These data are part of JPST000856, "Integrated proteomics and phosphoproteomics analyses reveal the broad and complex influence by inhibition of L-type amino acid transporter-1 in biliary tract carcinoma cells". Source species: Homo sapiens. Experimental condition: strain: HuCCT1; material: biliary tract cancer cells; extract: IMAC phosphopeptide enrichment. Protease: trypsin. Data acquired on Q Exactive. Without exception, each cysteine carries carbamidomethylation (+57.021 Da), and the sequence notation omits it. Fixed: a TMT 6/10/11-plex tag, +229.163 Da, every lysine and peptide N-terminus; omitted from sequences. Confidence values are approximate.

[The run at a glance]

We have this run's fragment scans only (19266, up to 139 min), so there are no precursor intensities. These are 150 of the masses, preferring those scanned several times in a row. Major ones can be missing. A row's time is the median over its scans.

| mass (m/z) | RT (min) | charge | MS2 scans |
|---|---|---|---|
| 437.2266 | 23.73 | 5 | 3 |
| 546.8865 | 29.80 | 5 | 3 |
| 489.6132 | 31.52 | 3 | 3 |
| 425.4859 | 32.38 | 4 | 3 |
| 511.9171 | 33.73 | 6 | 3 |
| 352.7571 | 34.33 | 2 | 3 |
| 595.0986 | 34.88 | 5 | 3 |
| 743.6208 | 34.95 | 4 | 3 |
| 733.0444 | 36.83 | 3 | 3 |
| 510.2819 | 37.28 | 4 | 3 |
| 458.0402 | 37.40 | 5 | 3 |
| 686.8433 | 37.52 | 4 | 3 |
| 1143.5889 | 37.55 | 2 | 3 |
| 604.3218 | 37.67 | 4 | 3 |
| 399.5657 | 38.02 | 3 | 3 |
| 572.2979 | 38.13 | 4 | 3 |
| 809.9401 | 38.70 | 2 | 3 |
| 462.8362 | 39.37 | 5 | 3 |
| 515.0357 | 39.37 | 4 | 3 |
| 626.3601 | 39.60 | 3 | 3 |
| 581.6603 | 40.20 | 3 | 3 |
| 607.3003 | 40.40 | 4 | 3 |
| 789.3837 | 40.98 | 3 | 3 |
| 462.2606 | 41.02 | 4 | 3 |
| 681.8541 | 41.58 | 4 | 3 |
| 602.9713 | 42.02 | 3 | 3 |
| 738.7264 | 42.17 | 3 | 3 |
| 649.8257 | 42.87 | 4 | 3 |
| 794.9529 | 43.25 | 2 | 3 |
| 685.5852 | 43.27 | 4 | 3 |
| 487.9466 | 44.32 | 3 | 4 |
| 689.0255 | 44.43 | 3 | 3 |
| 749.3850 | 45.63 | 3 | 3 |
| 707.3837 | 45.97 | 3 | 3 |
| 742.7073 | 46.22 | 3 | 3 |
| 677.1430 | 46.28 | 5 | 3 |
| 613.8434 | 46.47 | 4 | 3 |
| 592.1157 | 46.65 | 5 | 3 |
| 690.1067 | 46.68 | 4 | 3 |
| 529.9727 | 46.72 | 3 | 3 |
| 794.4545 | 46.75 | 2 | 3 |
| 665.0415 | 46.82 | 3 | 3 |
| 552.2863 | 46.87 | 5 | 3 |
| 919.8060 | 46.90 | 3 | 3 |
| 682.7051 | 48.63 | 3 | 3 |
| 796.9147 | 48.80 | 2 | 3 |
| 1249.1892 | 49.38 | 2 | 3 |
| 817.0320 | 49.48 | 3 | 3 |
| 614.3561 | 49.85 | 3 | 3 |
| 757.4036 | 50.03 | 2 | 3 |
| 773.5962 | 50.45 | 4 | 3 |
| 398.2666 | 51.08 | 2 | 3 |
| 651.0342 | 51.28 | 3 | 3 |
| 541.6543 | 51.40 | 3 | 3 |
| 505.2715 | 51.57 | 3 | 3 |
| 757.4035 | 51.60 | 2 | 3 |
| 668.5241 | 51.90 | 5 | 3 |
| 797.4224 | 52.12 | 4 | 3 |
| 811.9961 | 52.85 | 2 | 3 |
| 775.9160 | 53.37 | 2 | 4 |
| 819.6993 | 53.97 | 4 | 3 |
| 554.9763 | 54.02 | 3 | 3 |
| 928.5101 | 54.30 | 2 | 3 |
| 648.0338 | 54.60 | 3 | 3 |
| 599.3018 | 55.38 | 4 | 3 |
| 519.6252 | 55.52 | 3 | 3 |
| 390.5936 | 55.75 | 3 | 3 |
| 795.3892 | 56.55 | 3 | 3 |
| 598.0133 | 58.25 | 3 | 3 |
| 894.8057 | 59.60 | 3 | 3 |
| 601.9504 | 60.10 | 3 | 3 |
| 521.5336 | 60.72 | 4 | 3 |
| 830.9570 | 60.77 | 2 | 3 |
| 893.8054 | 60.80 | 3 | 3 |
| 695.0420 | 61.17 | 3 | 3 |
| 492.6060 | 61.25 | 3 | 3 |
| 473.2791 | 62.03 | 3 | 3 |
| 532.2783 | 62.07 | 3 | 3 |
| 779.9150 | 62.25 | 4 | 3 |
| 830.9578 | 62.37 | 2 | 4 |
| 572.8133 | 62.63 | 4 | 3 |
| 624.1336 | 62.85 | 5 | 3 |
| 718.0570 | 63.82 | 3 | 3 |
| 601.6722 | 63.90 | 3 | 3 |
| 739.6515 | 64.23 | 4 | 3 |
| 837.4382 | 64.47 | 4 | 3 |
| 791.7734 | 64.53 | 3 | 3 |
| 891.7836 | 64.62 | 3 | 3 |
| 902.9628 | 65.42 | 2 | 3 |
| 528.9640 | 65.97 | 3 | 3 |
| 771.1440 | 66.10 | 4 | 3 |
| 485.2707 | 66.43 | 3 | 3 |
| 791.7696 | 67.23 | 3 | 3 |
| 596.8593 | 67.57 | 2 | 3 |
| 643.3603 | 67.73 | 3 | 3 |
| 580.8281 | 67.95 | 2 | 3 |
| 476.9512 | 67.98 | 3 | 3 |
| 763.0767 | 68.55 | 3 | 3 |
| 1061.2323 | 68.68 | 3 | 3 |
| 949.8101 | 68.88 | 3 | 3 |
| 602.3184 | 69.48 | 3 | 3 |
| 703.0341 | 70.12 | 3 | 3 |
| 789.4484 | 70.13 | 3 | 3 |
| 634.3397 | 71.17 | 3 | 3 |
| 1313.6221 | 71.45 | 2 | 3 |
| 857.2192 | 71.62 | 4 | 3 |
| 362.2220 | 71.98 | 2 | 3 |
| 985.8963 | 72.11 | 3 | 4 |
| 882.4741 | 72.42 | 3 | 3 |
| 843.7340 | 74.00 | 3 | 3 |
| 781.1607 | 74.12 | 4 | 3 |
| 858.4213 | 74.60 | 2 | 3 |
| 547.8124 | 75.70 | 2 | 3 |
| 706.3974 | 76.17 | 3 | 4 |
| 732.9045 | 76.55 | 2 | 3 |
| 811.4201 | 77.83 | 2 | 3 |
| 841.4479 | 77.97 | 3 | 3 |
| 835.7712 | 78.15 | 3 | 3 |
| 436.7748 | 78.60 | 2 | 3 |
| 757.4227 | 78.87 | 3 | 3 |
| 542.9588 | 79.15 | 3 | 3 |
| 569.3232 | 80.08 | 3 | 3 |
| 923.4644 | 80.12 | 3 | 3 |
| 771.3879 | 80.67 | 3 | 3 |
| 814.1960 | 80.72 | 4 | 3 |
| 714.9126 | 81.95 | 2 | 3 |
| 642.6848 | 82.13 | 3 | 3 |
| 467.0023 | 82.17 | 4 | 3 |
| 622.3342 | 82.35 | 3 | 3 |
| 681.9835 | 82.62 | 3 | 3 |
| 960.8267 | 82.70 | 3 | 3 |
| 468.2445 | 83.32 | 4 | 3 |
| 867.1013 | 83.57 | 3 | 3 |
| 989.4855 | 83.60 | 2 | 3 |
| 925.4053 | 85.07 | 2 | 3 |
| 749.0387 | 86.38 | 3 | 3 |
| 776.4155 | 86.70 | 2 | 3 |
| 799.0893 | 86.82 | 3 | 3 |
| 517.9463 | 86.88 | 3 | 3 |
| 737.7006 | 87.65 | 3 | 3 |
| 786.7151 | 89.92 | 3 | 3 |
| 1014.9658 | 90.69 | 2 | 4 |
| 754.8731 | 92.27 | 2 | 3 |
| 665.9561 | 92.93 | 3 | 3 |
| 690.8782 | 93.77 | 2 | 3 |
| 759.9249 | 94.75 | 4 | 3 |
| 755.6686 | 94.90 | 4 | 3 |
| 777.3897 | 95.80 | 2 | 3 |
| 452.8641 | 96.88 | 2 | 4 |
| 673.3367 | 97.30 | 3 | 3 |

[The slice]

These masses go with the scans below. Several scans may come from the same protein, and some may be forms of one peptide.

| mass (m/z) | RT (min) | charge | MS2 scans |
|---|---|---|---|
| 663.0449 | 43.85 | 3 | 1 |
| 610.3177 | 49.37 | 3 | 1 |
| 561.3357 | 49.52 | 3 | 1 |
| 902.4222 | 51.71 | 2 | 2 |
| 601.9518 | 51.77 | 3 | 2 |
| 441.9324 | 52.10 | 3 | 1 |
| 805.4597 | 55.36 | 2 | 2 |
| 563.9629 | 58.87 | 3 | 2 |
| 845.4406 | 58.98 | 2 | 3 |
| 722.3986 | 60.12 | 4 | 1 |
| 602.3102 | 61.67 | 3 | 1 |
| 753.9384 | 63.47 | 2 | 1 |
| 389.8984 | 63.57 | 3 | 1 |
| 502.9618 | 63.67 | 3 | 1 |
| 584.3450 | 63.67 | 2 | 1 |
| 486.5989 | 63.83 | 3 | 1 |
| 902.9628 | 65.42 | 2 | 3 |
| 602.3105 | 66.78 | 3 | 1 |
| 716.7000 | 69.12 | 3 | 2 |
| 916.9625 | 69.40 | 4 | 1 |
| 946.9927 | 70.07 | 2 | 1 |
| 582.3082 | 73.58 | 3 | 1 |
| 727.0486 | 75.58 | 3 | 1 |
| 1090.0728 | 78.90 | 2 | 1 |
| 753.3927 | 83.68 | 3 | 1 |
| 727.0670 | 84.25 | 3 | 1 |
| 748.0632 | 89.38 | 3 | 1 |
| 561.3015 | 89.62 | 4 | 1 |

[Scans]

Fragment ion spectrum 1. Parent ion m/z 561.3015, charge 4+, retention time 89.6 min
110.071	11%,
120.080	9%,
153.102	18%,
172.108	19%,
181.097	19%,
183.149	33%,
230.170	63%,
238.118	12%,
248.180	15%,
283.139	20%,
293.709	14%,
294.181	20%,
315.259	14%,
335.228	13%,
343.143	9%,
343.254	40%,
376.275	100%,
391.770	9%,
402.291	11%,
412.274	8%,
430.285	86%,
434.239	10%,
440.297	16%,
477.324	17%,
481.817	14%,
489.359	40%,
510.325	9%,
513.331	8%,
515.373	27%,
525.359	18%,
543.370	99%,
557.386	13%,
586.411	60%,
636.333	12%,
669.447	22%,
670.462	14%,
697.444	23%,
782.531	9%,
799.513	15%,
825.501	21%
Matched peaks:
y1 376.275
b3 543.370
b2 430.285
intact tag 230.170
y3 586.411
y2 489.359
b1 343.254
a3 515.373
b5 697.444
y4-H3PO4 669.447
b6 825.501
internal PGQ 283.139
b3-H2O 525.359
y6-H3PO4²⁺ 440.297
a1 315.259
y3²⁺ 293.709
y4-H3PO4²⁺ 335.228
a2 402.291
y5-H3PO4 782.531
y5-H3PO4²⁺ 391.770
b2-H2O 412.274
Best hit: ISLPGQMAGT[+79.9663]PIT[+79.9663]PLK
Posterior probability: 90%
Close rivals: none close

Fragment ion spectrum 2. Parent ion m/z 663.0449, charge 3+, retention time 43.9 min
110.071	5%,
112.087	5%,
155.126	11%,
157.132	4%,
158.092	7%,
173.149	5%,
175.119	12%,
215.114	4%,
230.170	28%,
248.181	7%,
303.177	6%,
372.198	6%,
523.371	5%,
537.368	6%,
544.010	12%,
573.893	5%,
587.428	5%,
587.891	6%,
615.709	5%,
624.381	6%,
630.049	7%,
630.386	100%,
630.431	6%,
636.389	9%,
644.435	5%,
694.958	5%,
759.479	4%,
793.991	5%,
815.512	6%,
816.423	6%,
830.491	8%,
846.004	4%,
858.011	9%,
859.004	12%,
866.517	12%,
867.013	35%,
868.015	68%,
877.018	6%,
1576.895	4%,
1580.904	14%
Matched peaks:
precursor-H3PO4³⁺ 630.386
intact tag 230.170
y1 175.119
b10-H3PO4²⁺ 858.011
y1-NH3 158.092
y3 303.177
b4²⁺ 587.891
b3²⁺ 537.368
y4-H3PO4 372.198
y8-H3PO4 816.423
Imm-R-NH3 112.087
b6²⁺ 694.958
b8-H3PO4²⁺ 793.991
b5²⁺ 644.435
b1 587.428
b7²⁺ 759.479
y2-NH3 215.114
Best hit: KKETITES[+79.9663]AGR
Posterior probability: 99%
Close rivals: none close

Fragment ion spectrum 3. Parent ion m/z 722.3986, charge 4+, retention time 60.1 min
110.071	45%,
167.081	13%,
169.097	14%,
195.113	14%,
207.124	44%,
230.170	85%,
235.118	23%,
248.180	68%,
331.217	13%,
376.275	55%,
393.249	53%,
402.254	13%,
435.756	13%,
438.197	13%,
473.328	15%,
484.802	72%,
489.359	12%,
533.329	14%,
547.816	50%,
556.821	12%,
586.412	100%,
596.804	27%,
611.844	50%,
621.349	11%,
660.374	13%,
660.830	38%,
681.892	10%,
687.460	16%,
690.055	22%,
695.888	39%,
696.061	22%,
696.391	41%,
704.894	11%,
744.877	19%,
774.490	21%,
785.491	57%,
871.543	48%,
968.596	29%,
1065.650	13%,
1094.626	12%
Matched peaks:
y3 586.412
intact tag 230.170
y7²⁺ 484.802
b3-H3PO4 785.491
y1 376.275
b3-H3PO4²⁺ 393.249
b7-H3PO4²⁺ 611.844
b6-H3PO4²⁺ 547.816
y6 871.543
Imm-H 110.071
internal PH-CO 207.124
b9-H3PO4²⁺ 13C 696.391
b9-H3PO4²⁺ 695.888
b7²⁺ 660.830
y7 968.596
b6²⁺ 596.804
internal PH 235.118
y5 774.490
b9²⁺ 744.877
y4 687.460
internal PP 195.113
internal PA 169.097
y8²⁺ 533.329
b8-H3PO4²⁺ 660.374
internal PPDQ 438.197
y8 1065.650
a1 331.217
b6-H3PO4 1094.626
y2 489.359
Best hit: EKS[+79.9663]PPDQPAVPHPPPSTPIK
Posterior probability: 99%
Close rivals: none close

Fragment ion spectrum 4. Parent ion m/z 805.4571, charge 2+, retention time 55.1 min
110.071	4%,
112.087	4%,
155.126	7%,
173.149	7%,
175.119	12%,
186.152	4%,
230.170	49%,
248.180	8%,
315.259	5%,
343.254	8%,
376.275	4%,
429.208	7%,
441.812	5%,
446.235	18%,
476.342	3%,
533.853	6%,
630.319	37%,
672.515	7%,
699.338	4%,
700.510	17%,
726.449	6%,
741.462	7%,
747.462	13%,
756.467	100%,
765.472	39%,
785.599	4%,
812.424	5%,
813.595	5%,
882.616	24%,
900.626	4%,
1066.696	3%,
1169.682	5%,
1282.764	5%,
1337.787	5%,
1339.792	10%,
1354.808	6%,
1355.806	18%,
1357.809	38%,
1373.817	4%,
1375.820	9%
Matched peaks:
precursor-H3PO4²⁺ 756.467
intact tag 230.170
y6 630.319
b4-H3PO4 882.616
y4 446.235
b2 700.510
y1 175.119
b1 343.254
y4-NH3 429.208
a2 672.515
b6-H3PO4²⁺ 533.853
b3 813.595
y8-H3PO4 812.424
a1 315.259
y9-H3PO4 1169.682
Imm-R-NH3 112.087
y7-H3PO4 699.338
a3 785.599
b6-H3PO4 1066.696
Best hit: LKLS[+79.9663]PSPSSR
Posterior probability: 98%
Close rivals: none close

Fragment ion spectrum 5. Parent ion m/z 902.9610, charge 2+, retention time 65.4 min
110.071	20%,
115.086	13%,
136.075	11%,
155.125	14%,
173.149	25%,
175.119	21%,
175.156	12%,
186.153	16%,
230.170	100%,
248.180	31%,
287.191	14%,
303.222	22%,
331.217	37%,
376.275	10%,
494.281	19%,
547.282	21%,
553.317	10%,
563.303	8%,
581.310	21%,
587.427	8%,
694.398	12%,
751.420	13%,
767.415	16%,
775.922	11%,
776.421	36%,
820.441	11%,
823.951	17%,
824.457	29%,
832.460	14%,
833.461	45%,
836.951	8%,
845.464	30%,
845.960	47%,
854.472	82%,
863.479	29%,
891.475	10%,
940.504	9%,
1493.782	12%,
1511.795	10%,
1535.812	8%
Matched peaks:
intact tag 230.170
b1 331.217
a1 303.222
y5 547.282
y1 175.119
b3 581.310
b2 494.281
b5 751.420
b4 694.398
Imm-Y 136.075
b6-H3PO4 820.441
b7-H3PO4 891.475
a3 553.317
b3-H2O 563.303
Best hit: TYSLGS[+79.9663]ALRPSTSR
Posterior probability: 85%
Close rivals: TYSLGSALRPSTS[+79.9663]R, 5%; TYSLGSALRPS[+79.9663]TSR, 5%
These differ only in where the modification sits.

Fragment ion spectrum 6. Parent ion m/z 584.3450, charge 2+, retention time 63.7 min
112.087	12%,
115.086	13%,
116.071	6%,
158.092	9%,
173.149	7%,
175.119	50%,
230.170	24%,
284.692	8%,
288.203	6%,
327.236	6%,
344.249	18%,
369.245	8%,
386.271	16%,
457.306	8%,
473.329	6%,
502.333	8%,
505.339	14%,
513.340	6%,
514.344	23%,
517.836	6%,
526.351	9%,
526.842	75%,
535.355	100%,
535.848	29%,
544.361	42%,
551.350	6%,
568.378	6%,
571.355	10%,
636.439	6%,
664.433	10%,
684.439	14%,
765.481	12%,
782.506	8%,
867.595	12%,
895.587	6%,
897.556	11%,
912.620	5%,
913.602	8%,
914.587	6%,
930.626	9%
Matched peaks:
precursor-H3PO4²⁺ 535.355
y1 175.119
intact tag 230.170
b1 386.271
y6-H3PO4 684.439
Imm-R-NH3 112.087
y5-H3PO4 571.355
y1-NH3 158.092
b5-H3PO4 782.506
y4 502.333
b6-H3PO4 895.587
y2 288.203
b3-H3PO4 568.378
Best hit: RLS[+79.9663]LTLR
Posterior probability: 98%
Close rivals: none close

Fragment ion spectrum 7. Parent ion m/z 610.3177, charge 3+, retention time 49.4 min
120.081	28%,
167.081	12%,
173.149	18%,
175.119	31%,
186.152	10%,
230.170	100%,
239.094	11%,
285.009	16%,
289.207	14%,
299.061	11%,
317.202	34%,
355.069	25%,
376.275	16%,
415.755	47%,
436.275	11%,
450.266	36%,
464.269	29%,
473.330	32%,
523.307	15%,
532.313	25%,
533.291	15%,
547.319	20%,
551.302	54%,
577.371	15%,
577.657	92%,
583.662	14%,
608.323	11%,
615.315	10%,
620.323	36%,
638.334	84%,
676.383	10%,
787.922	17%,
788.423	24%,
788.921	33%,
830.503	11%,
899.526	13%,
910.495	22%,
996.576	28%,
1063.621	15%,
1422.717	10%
Matched peaks:
intact tag 230.170
precursor-H3PO4³⁺ 577.657
b4 638.334
b3 551.302
y5²⁺ 415.755
b4-H2O 620.323
y6-H3PO4²⁺ 450.266
b1 317.202
y1 175.119
b2 464.269
Imm-F 120.081
y7-H3PO4 996.576
y8-H3PO4²⁺ 547.319
b3-H2O 533.291
a3 523.307
a1 289.207
y6-H3PO4 899.526
y5 830.503
a2 436.275
Best hit: SFSSPPS[+79.9663]PSNKR
Posterior probability: 99%
Close rivals: none close

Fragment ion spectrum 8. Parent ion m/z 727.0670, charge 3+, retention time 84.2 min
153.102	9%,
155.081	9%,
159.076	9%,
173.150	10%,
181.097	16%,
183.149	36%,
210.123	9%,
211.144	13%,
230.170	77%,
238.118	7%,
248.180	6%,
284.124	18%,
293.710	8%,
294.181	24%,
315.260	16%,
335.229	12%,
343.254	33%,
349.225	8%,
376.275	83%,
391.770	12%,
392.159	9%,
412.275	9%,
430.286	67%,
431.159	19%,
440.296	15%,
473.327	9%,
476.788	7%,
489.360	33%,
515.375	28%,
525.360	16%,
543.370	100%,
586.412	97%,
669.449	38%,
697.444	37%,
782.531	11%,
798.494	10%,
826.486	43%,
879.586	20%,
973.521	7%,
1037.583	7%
Relative to scan 1, the neutral mass is about 63.00 Da lighter. Recurring here: that scan's b1, b2, b3, b5, y1, y2, y3 and y3²⁺.
Matched peaks:
b3 543.370
y3 586.412
y1 376.275
intact tag 230.170
b2 430.286
b6 826.486
y4-H3PO4 669.449
b5 697.444
internal LP-CO 183.149
y2 489.360
b1 343.254
a3 515.375
y6-H3PO4 879.586
internal PGQ[+0.9840]M[+15.9949] 431.159
internal PGQ[+0.9840] 284.124
a1 315.260
b3-H2O 525.360
y6-H3PO4²⁺ 440.296
internal LP 211.144
y5-H3PO4²⁺ 391.770
y4-H3PO4²⁺ 335.229
y5-H3PO4 782.531
a6 798.494
internal PG 155.081
internal GT 159.076
internal PIT[+79.9663] 392.159
b2-H2O 412.275
y3²⁺ 293.710
b9-CH4SO 1037.583
b7 973.521
Best hit: ISLPGQ[+0.9840]M[+15.9949]AGTPIT[+79.9663]PLK
Posterior probability: 90%
Close rivals: none close

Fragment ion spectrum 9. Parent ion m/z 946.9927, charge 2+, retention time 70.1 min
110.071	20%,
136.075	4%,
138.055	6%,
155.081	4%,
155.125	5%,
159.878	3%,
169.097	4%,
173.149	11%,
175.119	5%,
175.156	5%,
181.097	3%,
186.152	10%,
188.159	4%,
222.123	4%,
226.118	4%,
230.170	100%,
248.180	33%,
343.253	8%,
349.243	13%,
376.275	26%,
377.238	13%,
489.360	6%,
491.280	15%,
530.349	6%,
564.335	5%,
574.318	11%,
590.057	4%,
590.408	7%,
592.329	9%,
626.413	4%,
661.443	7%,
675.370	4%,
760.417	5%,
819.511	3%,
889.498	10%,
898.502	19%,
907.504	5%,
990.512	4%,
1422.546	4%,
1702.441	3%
Matched peaks:
intact tag 230.170
y1 376.275
b2 491.280
b1 377.238
a1 349.243
b3-H2O 574.318
b3 592.329
y3 590.408
y4 661.443
y2 489.360
a3 564.335
b5-H3PO4 760.417
y6 819.511
Best hit: FNTVS[+79.9663]ESGTATLK
Posterior probability: 75%
Close rivals: FNTVSES[+79.9663]GTATLK, 20%
These differ only in where the modification sits.

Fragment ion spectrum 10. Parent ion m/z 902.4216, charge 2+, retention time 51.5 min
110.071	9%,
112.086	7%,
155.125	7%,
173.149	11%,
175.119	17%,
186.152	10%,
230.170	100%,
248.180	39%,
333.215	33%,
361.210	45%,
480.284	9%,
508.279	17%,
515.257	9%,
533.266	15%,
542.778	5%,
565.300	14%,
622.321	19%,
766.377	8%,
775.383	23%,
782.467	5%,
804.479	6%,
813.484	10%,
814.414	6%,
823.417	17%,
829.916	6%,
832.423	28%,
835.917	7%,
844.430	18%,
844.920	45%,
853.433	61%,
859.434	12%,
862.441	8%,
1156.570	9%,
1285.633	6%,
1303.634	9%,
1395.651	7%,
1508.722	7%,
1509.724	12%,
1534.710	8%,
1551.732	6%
Matched peaks:
intact tag 230.170
precursor-H3PO4²⁺ 853.433
b1 361.210
a1 333.215
b4 622.321
y1 175.119
b2 508.279
y5 533.266
b3 565.300
b7-H2O 859.434
a2 480.284
y5-H2O 515.257
b14-H3PO4²⁺ 766.377
Imm-R-NH3 112.086
y11-H3PO4²⁺ 542.778
Best hit: MFGGPGTAS[+79.9663]RPSSSR
Posterior probability: 55%
Close rivals: MFGGPGT[+79.9663]ASRPSSSR, 20%; MFGGPGTASRPSSS[+79.9663]R, 5%
These differ only in where the modification sits.

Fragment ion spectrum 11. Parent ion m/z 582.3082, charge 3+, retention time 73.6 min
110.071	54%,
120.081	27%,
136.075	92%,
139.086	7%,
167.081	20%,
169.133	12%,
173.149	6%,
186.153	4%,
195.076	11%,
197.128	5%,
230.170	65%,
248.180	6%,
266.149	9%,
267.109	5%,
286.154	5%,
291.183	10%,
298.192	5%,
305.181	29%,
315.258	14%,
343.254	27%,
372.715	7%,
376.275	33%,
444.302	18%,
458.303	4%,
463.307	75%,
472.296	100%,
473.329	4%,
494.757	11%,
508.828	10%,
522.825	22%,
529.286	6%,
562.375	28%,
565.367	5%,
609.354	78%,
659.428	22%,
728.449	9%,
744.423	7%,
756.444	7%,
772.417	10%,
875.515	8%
Matched peaks:
b2 472.296
Imm-Y 136.075
b3 609.354
y2 463.307
intact tag 230.170
Imm-H 110.071
y1 376.275
b3²⁺ 305.181
y3 562.375
b1 343.254
Imm-F 120.081
y4 659.428
a2 444.302
a1 315.258
internal PV-CO 169.133
b6-H3PO4²⁺ 494.757
b4 772.417
y5-H3PO4 728.449
y6-H3PO4 875.515
a4 744.423
internal EH 267.109
internal PV 197.128
Best hit: IEHYFS[+79.9663]PVSK
Posterior probability: 99%
Close rivals: none close

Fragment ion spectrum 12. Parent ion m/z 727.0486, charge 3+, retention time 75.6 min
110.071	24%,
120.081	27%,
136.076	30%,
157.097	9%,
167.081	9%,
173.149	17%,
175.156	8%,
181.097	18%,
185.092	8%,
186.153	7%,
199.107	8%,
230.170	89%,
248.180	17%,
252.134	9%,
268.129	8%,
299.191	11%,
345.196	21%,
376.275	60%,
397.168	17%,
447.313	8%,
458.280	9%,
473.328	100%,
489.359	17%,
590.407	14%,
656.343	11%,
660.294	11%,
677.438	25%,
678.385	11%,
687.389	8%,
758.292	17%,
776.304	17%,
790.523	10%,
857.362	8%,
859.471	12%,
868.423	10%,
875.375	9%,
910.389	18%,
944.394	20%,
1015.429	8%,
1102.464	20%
Matched peaks:
intact tag 230.170
y1 376.275
Imm-Y 136.076
y4 677.438
b1 345.196
b8-H2O 1102.464
b6-H2O 944.394
b4 776.304
y2 489.359
b4-H2O 758.292
y3 590.407
y5 790.523
b5 875.375
b5-H2O 857.362
b7-H2O 1015.429
Best hit: DY[+79.9663]STVSASPTALSTLK
Posterior probability: 98%
Close rivals: none close

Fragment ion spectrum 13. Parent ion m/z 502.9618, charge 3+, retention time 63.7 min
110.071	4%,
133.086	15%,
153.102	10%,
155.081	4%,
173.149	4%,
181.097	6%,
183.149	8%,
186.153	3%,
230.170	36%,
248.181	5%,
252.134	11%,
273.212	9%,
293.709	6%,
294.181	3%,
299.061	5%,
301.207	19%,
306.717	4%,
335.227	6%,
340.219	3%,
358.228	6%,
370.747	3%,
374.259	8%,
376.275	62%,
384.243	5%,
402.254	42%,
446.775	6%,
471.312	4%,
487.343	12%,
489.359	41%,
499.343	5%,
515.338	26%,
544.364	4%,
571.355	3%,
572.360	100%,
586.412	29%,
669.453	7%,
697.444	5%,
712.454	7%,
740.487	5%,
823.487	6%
Matched peaks:
b4 572.360
y1 376.275
b2 402.254
y2 489.359
intact tag 230.170
y3 586.412
b3 515.338
b1 301.207
a3 487.343
a1 273.212
a2 374.259
y4-H3PO4 669.453
y3²⁺ 293.709
b7-H3PO4 823.487
y4-H3PO4²⁺ 335.227
b2-H2O 384.243
y5-H3PO4 740.487
internal GP 155.081
a4 544.364
y5-H3PO4²⁺ 370.747
Best hit: ATLGPAT[+79.9663]PLK
Posterior probability: 99%
Close rivals: none close

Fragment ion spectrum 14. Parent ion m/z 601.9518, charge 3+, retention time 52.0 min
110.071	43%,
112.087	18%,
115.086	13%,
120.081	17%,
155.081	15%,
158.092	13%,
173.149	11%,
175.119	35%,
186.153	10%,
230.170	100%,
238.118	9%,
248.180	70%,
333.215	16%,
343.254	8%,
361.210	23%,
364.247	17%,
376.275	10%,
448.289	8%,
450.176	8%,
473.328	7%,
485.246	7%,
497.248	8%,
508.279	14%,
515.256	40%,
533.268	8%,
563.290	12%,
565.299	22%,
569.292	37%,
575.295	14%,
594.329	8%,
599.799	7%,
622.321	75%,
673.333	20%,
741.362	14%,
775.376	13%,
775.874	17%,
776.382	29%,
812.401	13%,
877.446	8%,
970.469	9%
Matched peaks:
intact tag 230.170
b4 622.321
y5-H3PO4 515.256
precursor-H3PO4³⁺ 569.292
y1 175.119
b1 361.210
b3 565.299
y14-H3PO4²⁺ 673.333
Imm-R-NH3 112.087
Imm-F 120.081
a1 333.215
internal GP 155.081
b2 508.279
y1-NH3 158.092
a4 594.329
b7 877.446
y13-H3PO4²⁺ 599.799
Best hit: MFGGPGTASRPSSS[+79.9663]R
Posterior probability: 40%
Close rivals: MFGGPGTASRPS[+79.9663]SSR, 25%; MFGGPGTAS[+79.9663]RPSSSR, 20%; MFGGPGTASRPSS[+79.9663]SR, 10%
These differ only in where the modification sits.

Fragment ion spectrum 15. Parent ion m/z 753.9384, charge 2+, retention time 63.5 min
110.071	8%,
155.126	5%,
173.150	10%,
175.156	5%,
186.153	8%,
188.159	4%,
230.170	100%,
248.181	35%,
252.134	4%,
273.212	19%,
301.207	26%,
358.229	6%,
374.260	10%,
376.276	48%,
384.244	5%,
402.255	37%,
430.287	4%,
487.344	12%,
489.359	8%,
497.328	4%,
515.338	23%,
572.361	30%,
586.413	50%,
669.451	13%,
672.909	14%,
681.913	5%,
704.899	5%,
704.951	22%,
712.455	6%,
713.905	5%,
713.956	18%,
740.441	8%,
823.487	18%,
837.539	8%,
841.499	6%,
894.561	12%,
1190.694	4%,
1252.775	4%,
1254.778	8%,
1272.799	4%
The same neutral mass as scan 13, at another charge and at about the same time. The peaks in common include scan 13's b1, b2, b3, b4, y1, y2 and y3.
Matched peaks:
intact tag 230.170
y3 586.413
y1 376.276
b2 402.255
b4 572.361
b1 301.207
b3 515.338
precursor-H3PO4²⁺ 704.951
a1 273.212
b7-H3PO4 823.487
y4-H3PO4 669.451
y7-H3PO4 894.561
a3 487.344
a2 374.260
y2 489.359
y6-H3PO4 837.539
b2-H2O 384.244
b3-H2O 497.328
Best hit: ATLGPAT[+79.9663]PLK
Posterior probability: 99%
Close rivals: none close

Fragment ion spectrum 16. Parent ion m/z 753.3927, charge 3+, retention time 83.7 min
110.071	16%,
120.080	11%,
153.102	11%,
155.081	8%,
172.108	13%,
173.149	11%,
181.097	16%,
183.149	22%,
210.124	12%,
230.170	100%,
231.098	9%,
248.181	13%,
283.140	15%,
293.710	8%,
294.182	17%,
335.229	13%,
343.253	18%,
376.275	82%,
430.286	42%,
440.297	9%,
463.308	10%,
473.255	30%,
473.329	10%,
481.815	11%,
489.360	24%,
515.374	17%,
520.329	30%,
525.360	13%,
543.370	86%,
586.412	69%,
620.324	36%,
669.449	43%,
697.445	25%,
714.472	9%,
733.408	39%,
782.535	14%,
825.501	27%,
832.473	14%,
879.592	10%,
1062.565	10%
Against scan 1, the neutral mass is about 15.98 Da heavier. Recurring here: that scan's b2, b3, b5, b6, y1, y2, y3 and y3²⁺.
Matched peaks:
intact tag 230.170
b3 543.370
y1 376.275
y3 586.412
y4-H3PO4 669.449
b2 430.286
b6 825.501
b5 697.445
y2 489.360
b1 343.253
a3 515.374
internal PGQ 283.140
y5-H3PO4 782.535
b3-H2O 525.360
y4-H3PO4²⁺ 335.229
y6-H3PO4 879.592
y6-H3PO4²⁺ 440.297
internal PG 155.081
y3²⁺ 293.710
Best hit: ISLPGQM[+15.9949]AGT[+79.9663]PIT[+79.9663]PLK
Posterior probability: 99%
Close rivals: none close

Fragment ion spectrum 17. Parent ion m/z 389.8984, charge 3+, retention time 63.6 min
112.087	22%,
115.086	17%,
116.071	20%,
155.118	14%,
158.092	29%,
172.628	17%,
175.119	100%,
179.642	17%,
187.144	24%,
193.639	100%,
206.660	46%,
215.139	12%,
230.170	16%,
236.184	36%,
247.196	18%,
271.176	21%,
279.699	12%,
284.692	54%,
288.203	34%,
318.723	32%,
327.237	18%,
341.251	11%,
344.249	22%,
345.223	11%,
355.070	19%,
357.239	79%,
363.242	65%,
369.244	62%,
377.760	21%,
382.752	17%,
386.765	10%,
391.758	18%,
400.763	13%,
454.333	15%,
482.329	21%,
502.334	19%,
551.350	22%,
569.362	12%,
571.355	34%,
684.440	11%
The same neutral mass as scan 6, at another charge and at about the same time. Recurring here: that scan's y1, y2 and y4.
Matched peaks:
b1²⁺ 193.639
y1 175.119
precursor-H3PO4³⁺ 357.239
b3-H3PO4²⁺ 284.692
y2 288.203
y5-H3PO4 571.355
y1-NH3 158.092
internal LT-CO 187.144
Imm-R-NH3 112.087
b2-NH3 482.329
y2-NH3 271.176
y4 502.334
b5-H3PO4²⁺ 391.758
intact tag 230.170
internal LT 215.139
y6-H3PO4 684.440
Best hit: RLS[+79.9663]LTLR
Posterior probability: 95%
Close rivals: none close

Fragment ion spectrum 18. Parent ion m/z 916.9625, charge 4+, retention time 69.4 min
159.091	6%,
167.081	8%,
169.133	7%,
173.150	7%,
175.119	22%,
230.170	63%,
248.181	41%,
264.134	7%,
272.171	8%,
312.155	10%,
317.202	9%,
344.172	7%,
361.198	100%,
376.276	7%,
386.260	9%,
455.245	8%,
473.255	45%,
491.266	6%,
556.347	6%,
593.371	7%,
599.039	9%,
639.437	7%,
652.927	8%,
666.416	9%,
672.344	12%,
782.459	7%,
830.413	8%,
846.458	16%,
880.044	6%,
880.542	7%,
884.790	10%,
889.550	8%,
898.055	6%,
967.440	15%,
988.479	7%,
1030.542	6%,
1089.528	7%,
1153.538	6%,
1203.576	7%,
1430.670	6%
Matched peaks:
y2 361.198
intact tag 230.170
b3-H3PO4 473.255
y1 175.119
y5 672.344
internal PVD 312.155
b1 317.202
internal PKPN 666.416
y7 830.413
y11 1203.576
y10 1089.528
y9 988.479
internal PALK 639.437
y2-NH3 344.172
Imm-W 159.091
b7-H3PO4²⁺ 556.347
Best hit: SSS[+79.9663]PALKPKPNPPS[+79.9663]PENTASSAPVDWR
Posterior probability: 70%
Close rivals: SS[+79.9663]SPALKPKPNPPS[+79.9663]PENTASSAPVDWR, 15%
These differ only in where the modification sits.

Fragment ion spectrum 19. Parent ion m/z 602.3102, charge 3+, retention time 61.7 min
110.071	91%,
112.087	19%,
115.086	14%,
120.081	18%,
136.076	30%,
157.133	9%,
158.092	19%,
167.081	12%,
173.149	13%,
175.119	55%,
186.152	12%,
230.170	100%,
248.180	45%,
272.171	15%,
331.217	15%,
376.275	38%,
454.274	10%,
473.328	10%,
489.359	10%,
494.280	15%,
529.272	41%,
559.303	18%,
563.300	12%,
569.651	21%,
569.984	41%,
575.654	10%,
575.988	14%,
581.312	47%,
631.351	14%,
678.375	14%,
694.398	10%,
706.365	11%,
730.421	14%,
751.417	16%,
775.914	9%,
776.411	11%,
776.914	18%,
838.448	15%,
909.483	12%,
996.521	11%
Matched peaks:
intact tag 230.170
y1 175.119
b3 581.312
precursor-H3PO4³⁺ 13C 569.984
y5-H3PO4 529.272
Imm-Y 136.076
precursor-H3PO4³⁺ 569.651
y1-NH3 158.092
Imm-R-NH3 112.087
b5 751.417
b2 494.280
b1 331.217
b6 838.448
b7 909.483
b3-H2O 563.300
b4 694.398
Best hit: TYSLGSALRPS[+79.9663]TSR
Posterior probability: 45%
Close rivals: TYSLGSALRPSTS[+79.9663]R, 45%; TYSLGSALRPST[+79.9663]SR, 10%
These differ only in where the modification sits.

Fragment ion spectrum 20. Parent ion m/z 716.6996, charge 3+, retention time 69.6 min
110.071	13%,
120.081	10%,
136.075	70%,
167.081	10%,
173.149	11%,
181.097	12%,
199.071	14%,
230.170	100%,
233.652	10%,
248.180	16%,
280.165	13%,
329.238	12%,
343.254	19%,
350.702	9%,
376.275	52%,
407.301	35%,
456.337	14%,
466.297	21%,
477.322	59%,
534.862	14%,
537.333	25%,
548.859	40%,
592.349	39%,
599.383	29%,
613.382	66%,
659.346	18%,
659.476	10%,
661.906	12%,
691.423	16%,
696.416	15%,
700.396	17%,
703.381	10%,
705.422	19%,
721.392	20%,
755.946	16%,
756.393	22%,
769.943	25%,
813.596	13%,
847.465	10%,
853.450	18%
Matched peaks:
intact tag 230.170
Imm-Y 136.075
b3 537.333
y8 756.393
b2 466.297
y9 853.450
y7 659.346
b4 700.396
Imm-H 110.071
b1 329.238
b5 847.465
Imm-F 120.081
b2²⁺ 233.652
b4²⁺ 350.702
Best hit: VHAYFAPVT[+79.9663]PPPSVGGSR
Posterior probability: 90%
Close rivals: none close

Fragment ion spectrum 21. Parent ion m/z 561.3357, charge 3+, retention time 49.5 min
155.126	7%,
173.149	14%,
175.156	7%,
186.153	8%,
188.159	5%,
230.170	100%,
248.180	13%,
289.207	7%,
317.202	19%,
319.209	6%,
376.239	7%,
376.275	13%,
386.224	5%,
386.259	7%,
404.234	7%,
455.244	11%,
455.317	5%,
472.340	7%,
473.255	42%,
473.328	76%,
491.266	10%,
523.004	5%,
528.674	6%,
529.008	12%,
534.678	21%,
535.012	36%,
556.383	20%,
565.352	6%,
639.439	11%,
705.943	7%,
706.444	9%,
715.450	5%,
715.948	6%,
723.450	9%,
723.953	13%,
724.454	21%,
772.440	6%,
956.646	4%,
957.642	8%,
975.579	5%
Matched peaks:
intact tag 230.170
y2 473.328
b3-H3PO4 473.255
y6²⁺ 556.383
b1 317.202
y1 376.275
internal PALK 639.439
a1 289.207
b2 404.234
a2 376.239
y4²⁺ 472.340
precursor-H3PO4³⁺ 528.674
y2-H2O 455.317
b2-H2O 386.224
Best hit: SSS[+79.9663]PALKPK
Posterior probability: 98%
Close rivals: none close

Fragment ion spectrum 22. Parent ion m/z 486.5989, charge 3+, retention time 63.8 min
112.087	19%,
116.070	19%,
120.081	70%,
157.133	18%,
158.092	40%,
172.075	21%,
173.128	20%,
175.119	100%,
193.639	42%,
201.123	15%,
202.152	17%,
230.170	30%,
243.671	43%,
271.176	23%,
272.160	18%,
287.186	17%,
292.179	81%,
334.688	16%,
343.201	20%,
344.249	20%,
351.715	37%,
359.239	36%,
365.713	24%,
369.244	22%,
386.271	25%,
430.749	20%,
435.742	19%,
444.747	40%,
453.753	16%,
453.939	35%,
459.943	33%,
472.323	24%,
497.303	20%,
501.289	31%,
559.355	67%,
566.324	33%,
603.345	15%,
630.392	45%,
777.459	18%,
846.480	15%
Matched peaks:
y1 175.119
b3-H3PO4²⁺ 292.179
Imm-F 120.081
y5 559.355
y6 630.392
b1²⁺ 193.639
y1-NH3 158.092
b6-H3PO4²⁺ 444.747
y3 359.239
precursor-H3PO4³⁺ 453.939
b7-H3PO4²⁺ 501.289
intact tag 230.170
b1 386.271
y4 472.323
b4-H3PO4²⁺ 365.713
y2-NH3 271.176
internal SL-CO 173.128
b2-NH3 497.303
Imm-R-NH3 112.087
internal ASL 272.160
y7 777.459
internal SL 201.123
y8-H3PO4 846.480
Best hit: RQS[+79.9663]FASLALR
Posterior probability: 99%
Close rivals: none close

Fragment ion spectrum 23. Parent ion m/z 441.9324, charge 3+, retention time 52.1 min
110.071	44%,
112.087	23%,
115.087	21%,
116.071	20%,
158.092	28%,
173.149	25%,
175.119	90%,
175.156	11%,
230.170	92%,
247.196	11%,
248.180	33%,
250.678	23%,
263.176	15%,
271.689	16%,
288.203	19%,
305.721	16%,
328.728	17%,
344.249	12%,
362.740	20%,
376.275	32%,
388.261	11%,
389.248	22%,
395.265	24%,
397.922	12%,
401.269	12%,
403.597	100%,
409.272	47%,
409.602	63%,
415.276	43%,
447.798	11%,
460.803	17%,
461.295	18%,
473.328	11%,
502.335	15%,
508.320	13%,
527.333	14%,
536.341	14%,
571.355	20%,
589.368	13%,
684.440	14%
Compared with scan 6, this peptide measures about 156.10 Da heavier. The peaks in common include scan 6's y1, y2 and y4.
Matched peaks:
intact tag 230.170
y1 175.119
precursor-H3PO4³⁺ 409.272
y1-NH3 158.092
Imm-R-NH3 112.087
y3 389.248
b4-H3PO4²⁺ 362.740
y5-H3PO4 571.355
y2 288.203
b2²⁺ 271.689
b2-NH3²⁺ 263.176
y4 502.335
y6-H3PO4 684.440
Best hit: RRLS[+79.9663]LTLR
Posterior probability: 99%
Close rivals: none close

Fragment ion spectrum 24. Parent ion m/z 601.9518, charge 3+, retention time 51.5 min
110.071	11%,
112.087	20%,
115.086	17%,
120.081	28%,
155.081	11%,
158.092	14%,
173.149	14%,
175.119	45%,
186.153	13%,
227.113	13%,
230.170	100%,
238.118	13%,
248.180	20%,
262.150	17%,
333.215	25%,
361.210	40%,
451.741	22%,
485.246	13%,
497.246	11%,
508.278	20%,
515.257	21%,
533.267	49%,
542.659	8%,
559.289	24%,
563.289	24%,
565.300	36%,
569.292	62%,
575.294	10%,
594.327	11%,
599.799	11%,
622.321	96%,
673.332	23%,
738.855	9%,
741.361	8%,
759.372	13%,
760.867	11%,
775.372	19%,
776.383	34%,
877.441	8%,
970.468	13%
Matched peaks:
intact tag 230.170
b4 622.321
precursor-H3PO4³⁺ 569.292
y5 533.267
y1 175.119
b1 361.210
b3 565.300
Imm-F 120.081
a1 333.215
y14-H3PO4²⁺ 673.332
y5-H2O 515.257
Imm-R-NH3 112.087
b2 508.278
y2 262.150
y1-NH3 158.092
y13-H3PO4²⁺ 599.799
internal GP 155.081
a4 594.327
b7 877.441
Best hit: MFGGPGTAS[+79.9663]RPSSSR
Posterior probability: 80%
Close rivals: MFGGPGT[+79.9663]ASRPSSSR, 10%
These differ only in where the modification sits.

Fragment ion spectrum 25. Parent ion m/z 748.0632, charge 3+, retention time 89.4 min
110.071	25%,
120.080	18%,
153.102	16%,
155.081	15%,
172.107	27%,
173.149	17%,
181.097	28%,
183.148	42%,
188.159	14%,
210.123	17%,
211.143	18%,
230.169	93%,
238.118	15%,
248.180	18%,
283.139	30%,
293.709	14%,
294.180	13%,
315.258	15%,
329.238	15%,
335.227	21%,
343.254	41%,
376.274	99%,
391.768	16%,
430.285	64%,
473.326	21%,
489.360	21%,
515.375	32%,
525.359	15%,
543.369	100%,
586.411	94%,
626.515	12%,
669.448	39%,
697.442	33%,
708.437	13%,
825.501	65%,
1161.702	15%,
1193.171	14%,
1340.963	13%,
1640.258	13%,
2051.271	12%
The same neutral mass as scan 1, at another charge and at about the same time. The peaks in common include that scan's b2, b3, b5, b6, y1, y2, y3 and y3²⁺.
Matched peaks:
b3 543.369
y1 376.274
y3 586.411
intact tag 230.169
b6 825.501
b2 430.285
internal LP-CO 183.148
b1 343.254
y4-H3PO4 669.448
b5 697.442
a3 515.375
internal PGQ 283.139
y4-H3PO4²⁺ 335.227
y2 489.360
internal LP 211.143
y5-H3PO4²⁺ 391.768
a1 315.258
internal PG 155.081
b3-H2O 525.359
y3²⁺ 293.709
Best hit: ISLPGQMAGT[+79.9663]PIT[+79.9663]PLK
Posterior probability: 99%
Close rivals: none close

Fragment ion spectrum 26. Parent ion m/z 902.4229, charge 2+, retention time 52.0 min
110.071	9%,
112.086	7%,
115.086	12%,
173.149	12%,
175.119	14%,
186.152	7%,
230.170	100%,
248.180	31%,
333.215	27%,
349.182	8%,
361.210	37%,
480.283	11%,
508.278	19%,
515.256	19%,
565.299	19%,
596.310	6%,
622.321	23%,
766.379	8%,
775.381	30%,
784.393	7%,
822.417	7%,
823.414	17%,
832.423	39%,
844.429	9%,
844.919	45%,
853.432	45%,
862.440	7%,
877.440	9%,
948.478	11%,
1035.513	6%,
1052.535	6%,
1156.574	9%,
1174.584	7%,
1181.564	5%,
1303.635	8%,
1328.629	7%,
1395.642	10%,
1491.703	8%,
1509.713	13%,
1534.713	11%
Matched peaks:
intact tag 230.170
precursor-H3PO4²⁺ 853.432
b1 361.210
a1 333.215
b4 622.321
b3 565.299
y5-H3PO4 515.256
b2 508.278
y1 175.119
b8 948.478
a2 480.283
b7 877.440
b14-H3PO4²⁺ 766.379
y3 349.182
b10-NH3 1174.584
Imm-R-NH3 112.086
b10²⁺ 596.310
b9 1035.513
Best hit: MFGGPGTASRPS[+79.9663]SSR
Posterior probability: 75%
Close rivals: MFGGPGTASRPSSS[+79.9663]R, 15%; MFGGPGTASRPSS[+79.9663]SR, 5%
These differ only in where the modification sits.

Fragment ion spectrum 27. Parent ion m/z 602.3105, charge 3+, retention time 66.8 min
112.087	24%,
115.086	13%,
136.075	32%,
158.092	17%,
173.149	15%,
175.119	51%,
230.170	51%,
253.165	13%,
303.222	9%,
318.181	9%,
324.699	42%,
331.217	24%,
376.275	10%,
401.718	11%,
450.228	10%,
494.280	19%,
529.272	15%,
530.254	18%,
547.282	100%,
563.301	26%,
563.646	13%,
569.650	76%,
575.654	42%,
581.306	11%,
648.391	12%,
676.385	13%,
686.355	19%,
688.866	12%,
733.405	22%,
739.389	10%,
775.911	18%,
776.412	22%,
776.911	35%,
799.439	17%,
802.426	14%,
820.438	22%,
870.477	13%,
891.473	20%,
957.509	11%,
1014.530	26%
Same neutral mass as scan 5, at another charge. A modification may sit on another residue here, which would move the fragments between the two sites. Shared peaks include that scan's b1, b2, y1 and y5.
Matched peaks:
y5 547.282
precursor-H3PO4³⁺ 569.650
intact tag 230.170
y1 175.119
Imm-Y 136.075
y10-NH3 1014.530
b3-H3PO4 563.301
Imm-R-NH3 112.087
b1 331.217
b5-H3PO4 733.405
b6-H3PO4 820.438
b7-H3PO4 891.473
y6-NH3 686.355
b2 494.280
y5-NH3 530.254
y7-NH3 799.439
y1-NH3 158.092
y5-H2O 529.272
y8-NH3 870.477
b4-H3PO4 676.385
y13-H3PO4²⁺ 688.866
y9-NH3 957.509
y4 450.228
a1 303.222
Best hit: TYS[+79.9663]LGSALRPSTSR
Posterior probability: 98%
Close rivals: none close

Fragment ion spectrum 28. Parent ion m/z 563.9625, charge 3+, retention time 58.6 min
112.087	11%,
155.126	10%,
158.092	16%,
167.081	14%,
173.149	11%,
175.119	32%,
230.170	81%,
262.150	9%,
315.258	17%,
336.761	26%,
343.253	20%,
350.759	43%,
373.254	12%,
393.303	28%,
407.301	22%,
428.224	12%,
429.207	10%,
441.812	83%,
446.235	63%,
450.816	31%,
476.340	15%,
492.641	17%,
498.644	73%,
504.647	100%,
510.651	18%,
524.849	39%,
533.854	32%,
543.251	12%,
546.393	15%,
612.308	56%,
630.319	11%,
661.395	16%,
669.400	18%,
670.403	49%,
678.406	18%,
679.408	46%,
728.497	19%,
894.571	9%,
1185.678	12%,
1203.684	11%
Compared with scan 4, the neutral mass is about 79.97 Da heavier. The peaks in common include that scan's b1, y1 and y4.
Matched peaks:
b4-H3PO4²⁺ 441.812
intact tag 230.170
y4 446.235
y6-H3PO4 612.308
b2²⁺ 350.759
y1 175.119
b3²⁺ 407.301
b1 343.253
a1 315.258
y1-NH3 158.092
y4-H2O 428.224
Imm-R-NH3 112.087
y4-NH3 429.207
y2 262.150
Best hit: LKLS[+79.9663]PS[+79.9663]PSSR
Posterior probability: 99%
Close rivals: none close

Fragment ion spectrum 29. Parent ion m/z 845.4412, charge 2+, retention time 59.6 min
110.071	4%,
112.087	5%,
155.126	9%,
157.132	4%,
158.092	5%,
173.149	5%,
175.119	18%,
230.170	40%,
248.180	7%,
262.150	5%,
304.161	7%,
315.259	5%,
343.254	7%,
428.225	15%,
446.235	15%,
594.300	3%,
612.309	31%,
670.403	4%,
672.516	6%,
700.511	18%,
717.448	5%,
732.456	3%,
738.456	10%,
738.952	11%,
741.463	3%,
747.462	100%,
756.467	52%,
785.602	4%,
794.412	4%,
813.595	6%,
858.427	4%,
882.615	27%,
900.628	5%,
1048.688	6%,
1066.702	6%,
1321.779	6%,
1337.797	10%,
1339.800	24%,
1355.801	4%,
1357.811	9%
The same neutral mass as scan 28, at another charge. The peaks in common include that scan's b1, y1, y2 and y4.
Matched peaks:
intact tag 230.170
y6-H3PO4 612.309
b4-H3PO4 882.615
y1 175.119
b2 700.511
y4-H2O 428.225
y4 446.235
b1 343.254
b3 813.595
a2 672.516
y1-NH3 158.092
Imm-R-NH3 112.087
a1 315.259
y2 262.150
a3 785.602
Best hit: LKLS[+79.9663]PS[+79.9663]PSSR
Posterior probability: 75%
Close rivals: LKLS[+79.9663]PSPS[+79.9663]SR, 15%; LKLSPS[+79.9663]PS[+79.9663]SR, 5%
These differ only in where the modification sits.

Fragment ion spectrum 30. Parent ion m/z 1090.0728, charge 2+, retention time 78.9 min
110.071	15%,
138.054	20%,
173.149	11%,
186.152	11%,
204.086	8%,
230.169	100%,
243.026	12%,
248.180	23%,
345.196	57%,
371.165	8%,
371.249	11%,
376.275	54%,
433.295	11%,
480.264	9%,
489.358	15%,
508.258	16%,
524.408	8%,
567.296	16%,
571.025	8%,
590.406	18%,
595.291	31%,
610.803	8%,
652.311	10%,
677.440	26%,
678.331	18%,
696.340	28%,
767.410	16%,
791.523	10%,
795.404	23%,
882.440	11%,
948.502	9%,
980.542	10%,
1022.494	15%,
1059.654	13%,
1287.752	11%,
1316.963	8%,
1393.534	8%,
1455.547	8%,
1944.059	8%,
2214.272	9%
Same neutral mass as scan 12, at another charge, but 3 min later. A modification may sit on another residue here, which would move the fragments between the two sites. Recurring here: scan 12's b1, y1, y2, y3 and y4.
Matched peaks:
intact tag 230.169
b1 345.196
y1 376.275
b3 595.291
b4 696.340
y4 677.440
b5 795.404
y3 590.406
b4-H2O 678.331
b2 508.258
a5 767.410
a3 567.296
y2 489.358
b8-H3PO4 1022.494
y8 1059.654
b6 882.440
a2 480.264
Best hit: DYSTVSAS[+79.9663]PTALSTLK
Posterior probability: 98%
Close rivals: none close

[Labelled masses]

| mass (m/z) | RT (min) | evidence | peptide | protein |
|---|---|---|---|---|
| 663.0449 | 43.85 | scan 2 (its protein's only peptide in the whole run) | KKETITES[+79.9663]AGR | TMCO1 (rests on one peptide) |
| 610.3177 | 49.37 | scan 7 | SFSSPPS[+79.9663]PSNKR | C6orf132 |
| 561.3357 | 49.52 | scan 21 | SSS[+79.9663]PALKPK | C6orf132 |
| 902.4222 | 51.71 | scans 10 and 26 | MFGGPGTASRPS[+79.9663]SSR (site uncertain) | VIM |
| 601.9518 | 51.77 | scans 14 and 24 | MFGGPGTAS[+79.9663]RPSSSR (site uncertain) | VIM |
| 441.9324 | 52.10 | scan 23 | RRLS[+79.9663]LTLR | CDK17 |
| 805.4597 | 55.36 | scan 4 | LKLS[+79.9663]PSPSSR | LMNB2 (or a close relative) |
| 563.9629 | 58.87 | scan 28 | LKLS[+79.9663]PS[+79.9663]PSSR | LMNB2 (or a close relative) |
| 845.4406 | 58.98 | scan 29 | LKLS[+79.9663]PS[+79.9663]PSSR (site uncertain) | LMNB2 (or a close relative) |
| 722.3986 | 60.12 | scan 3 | EKS[+79.9663]PPDQPAVPHPPPSTPIK | ADD1 |
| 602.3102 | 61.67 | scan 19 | TYSLGSALRPS[+79.9663]TSR (site uncertain) | VIM |
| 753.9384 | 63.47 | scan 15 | ATLGPAT[+79.9663]PLK | C6orf132 |
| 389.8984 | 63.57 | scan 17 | RLS[+79.9663]LTLR | CDK17 |
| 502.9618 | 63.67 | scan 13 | ATLGPAT[+79.9663]PLK | C6orf132 |
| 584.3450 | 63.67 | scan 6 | RLS[+79.9663]LTLR | CDK17 |
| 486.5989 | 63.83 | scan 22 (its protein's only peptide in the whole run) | RQS[+79.9663]FASLALR | ANK3 (or a close relative) (rests on one peptide) |
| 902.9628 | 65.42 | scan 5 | TYSLGS[+79.9663]ALRPSTSR (site uncertain) | VIM |
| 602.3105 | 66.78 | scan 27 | TYS[+79.9663]LGSALRPSTSR | VIM |
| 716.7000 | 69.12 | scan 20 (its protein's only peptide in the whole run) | VHAYFAPVT[+79.9663]PPPSVGGSR | FBXL20 (rests on one peptide) |
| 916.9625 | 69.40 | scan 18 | SSS[+79.9663]PALKPKPNPPS[+79.9663]PENTASSAPVDWR (site uncertain) | C6orf132 |
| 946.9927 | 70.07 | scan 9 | FNTVS[+79.9663]ESGTATLK (site uncertain) | C6orf132 |
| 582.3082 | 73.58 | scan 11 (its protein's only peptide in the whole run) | IEHYFS[+79.9663]PVSK | FAM111A (rests on one peptide) |
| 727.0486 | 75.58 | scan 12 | DY[+79.9663]STVSASPTALSTLK | ARHGEF5 |
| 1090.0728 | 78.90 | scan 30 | DYSTVSAS[+79.9663]PTALSTLK | ARHGEF5 |
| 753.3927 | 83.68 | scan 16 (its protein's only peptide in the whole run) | ISLPGQM[+15.9949]AGT[+79.9663]PIT[+79.9663]PLK | GORASP2 (rests on one peptide) |
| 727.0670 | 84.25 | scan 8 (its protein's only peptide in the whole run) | ISLPGQ[+0.9840]M[+15.9949]AGTPIT[+79.9663]PLK | GORASP2 (rests on one peptide) |
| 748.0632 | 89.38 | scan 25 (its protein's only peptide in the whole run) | ISLPGQMAGT[+79.9663]PIT[+79.9663]PLK | GORASP2 (rests on one peptide) |
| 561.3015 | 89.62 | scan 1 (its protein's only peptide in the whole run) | ISLPGQMAGT[+79.9663]PIT[+79.9663]PLK | GORASP2 (rests on one peptide) |

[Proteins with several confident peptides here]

- Scans 5, 10, 14, 19, 24, 26 and 27: 2 peptides of Vimentin (VIM, P08670). These scans cover residues 14-28 and 37-50 of its 466 residues.
- Scans 6, 17 and 23: 2 peptides of Cyclin-dependent kinase 17 (CDK17, Q00537). These scans cover residues 6-13 of its 523 residues.
- Scans 7, 9, 13, 15, 18 and 21: 5 peptides of Uncharacterized protein C6orf132 (C6orf132, Q5T0Z8). These scans cover residues 58-70, 436-462, 665-674 and 963-974 of its 1188 residues.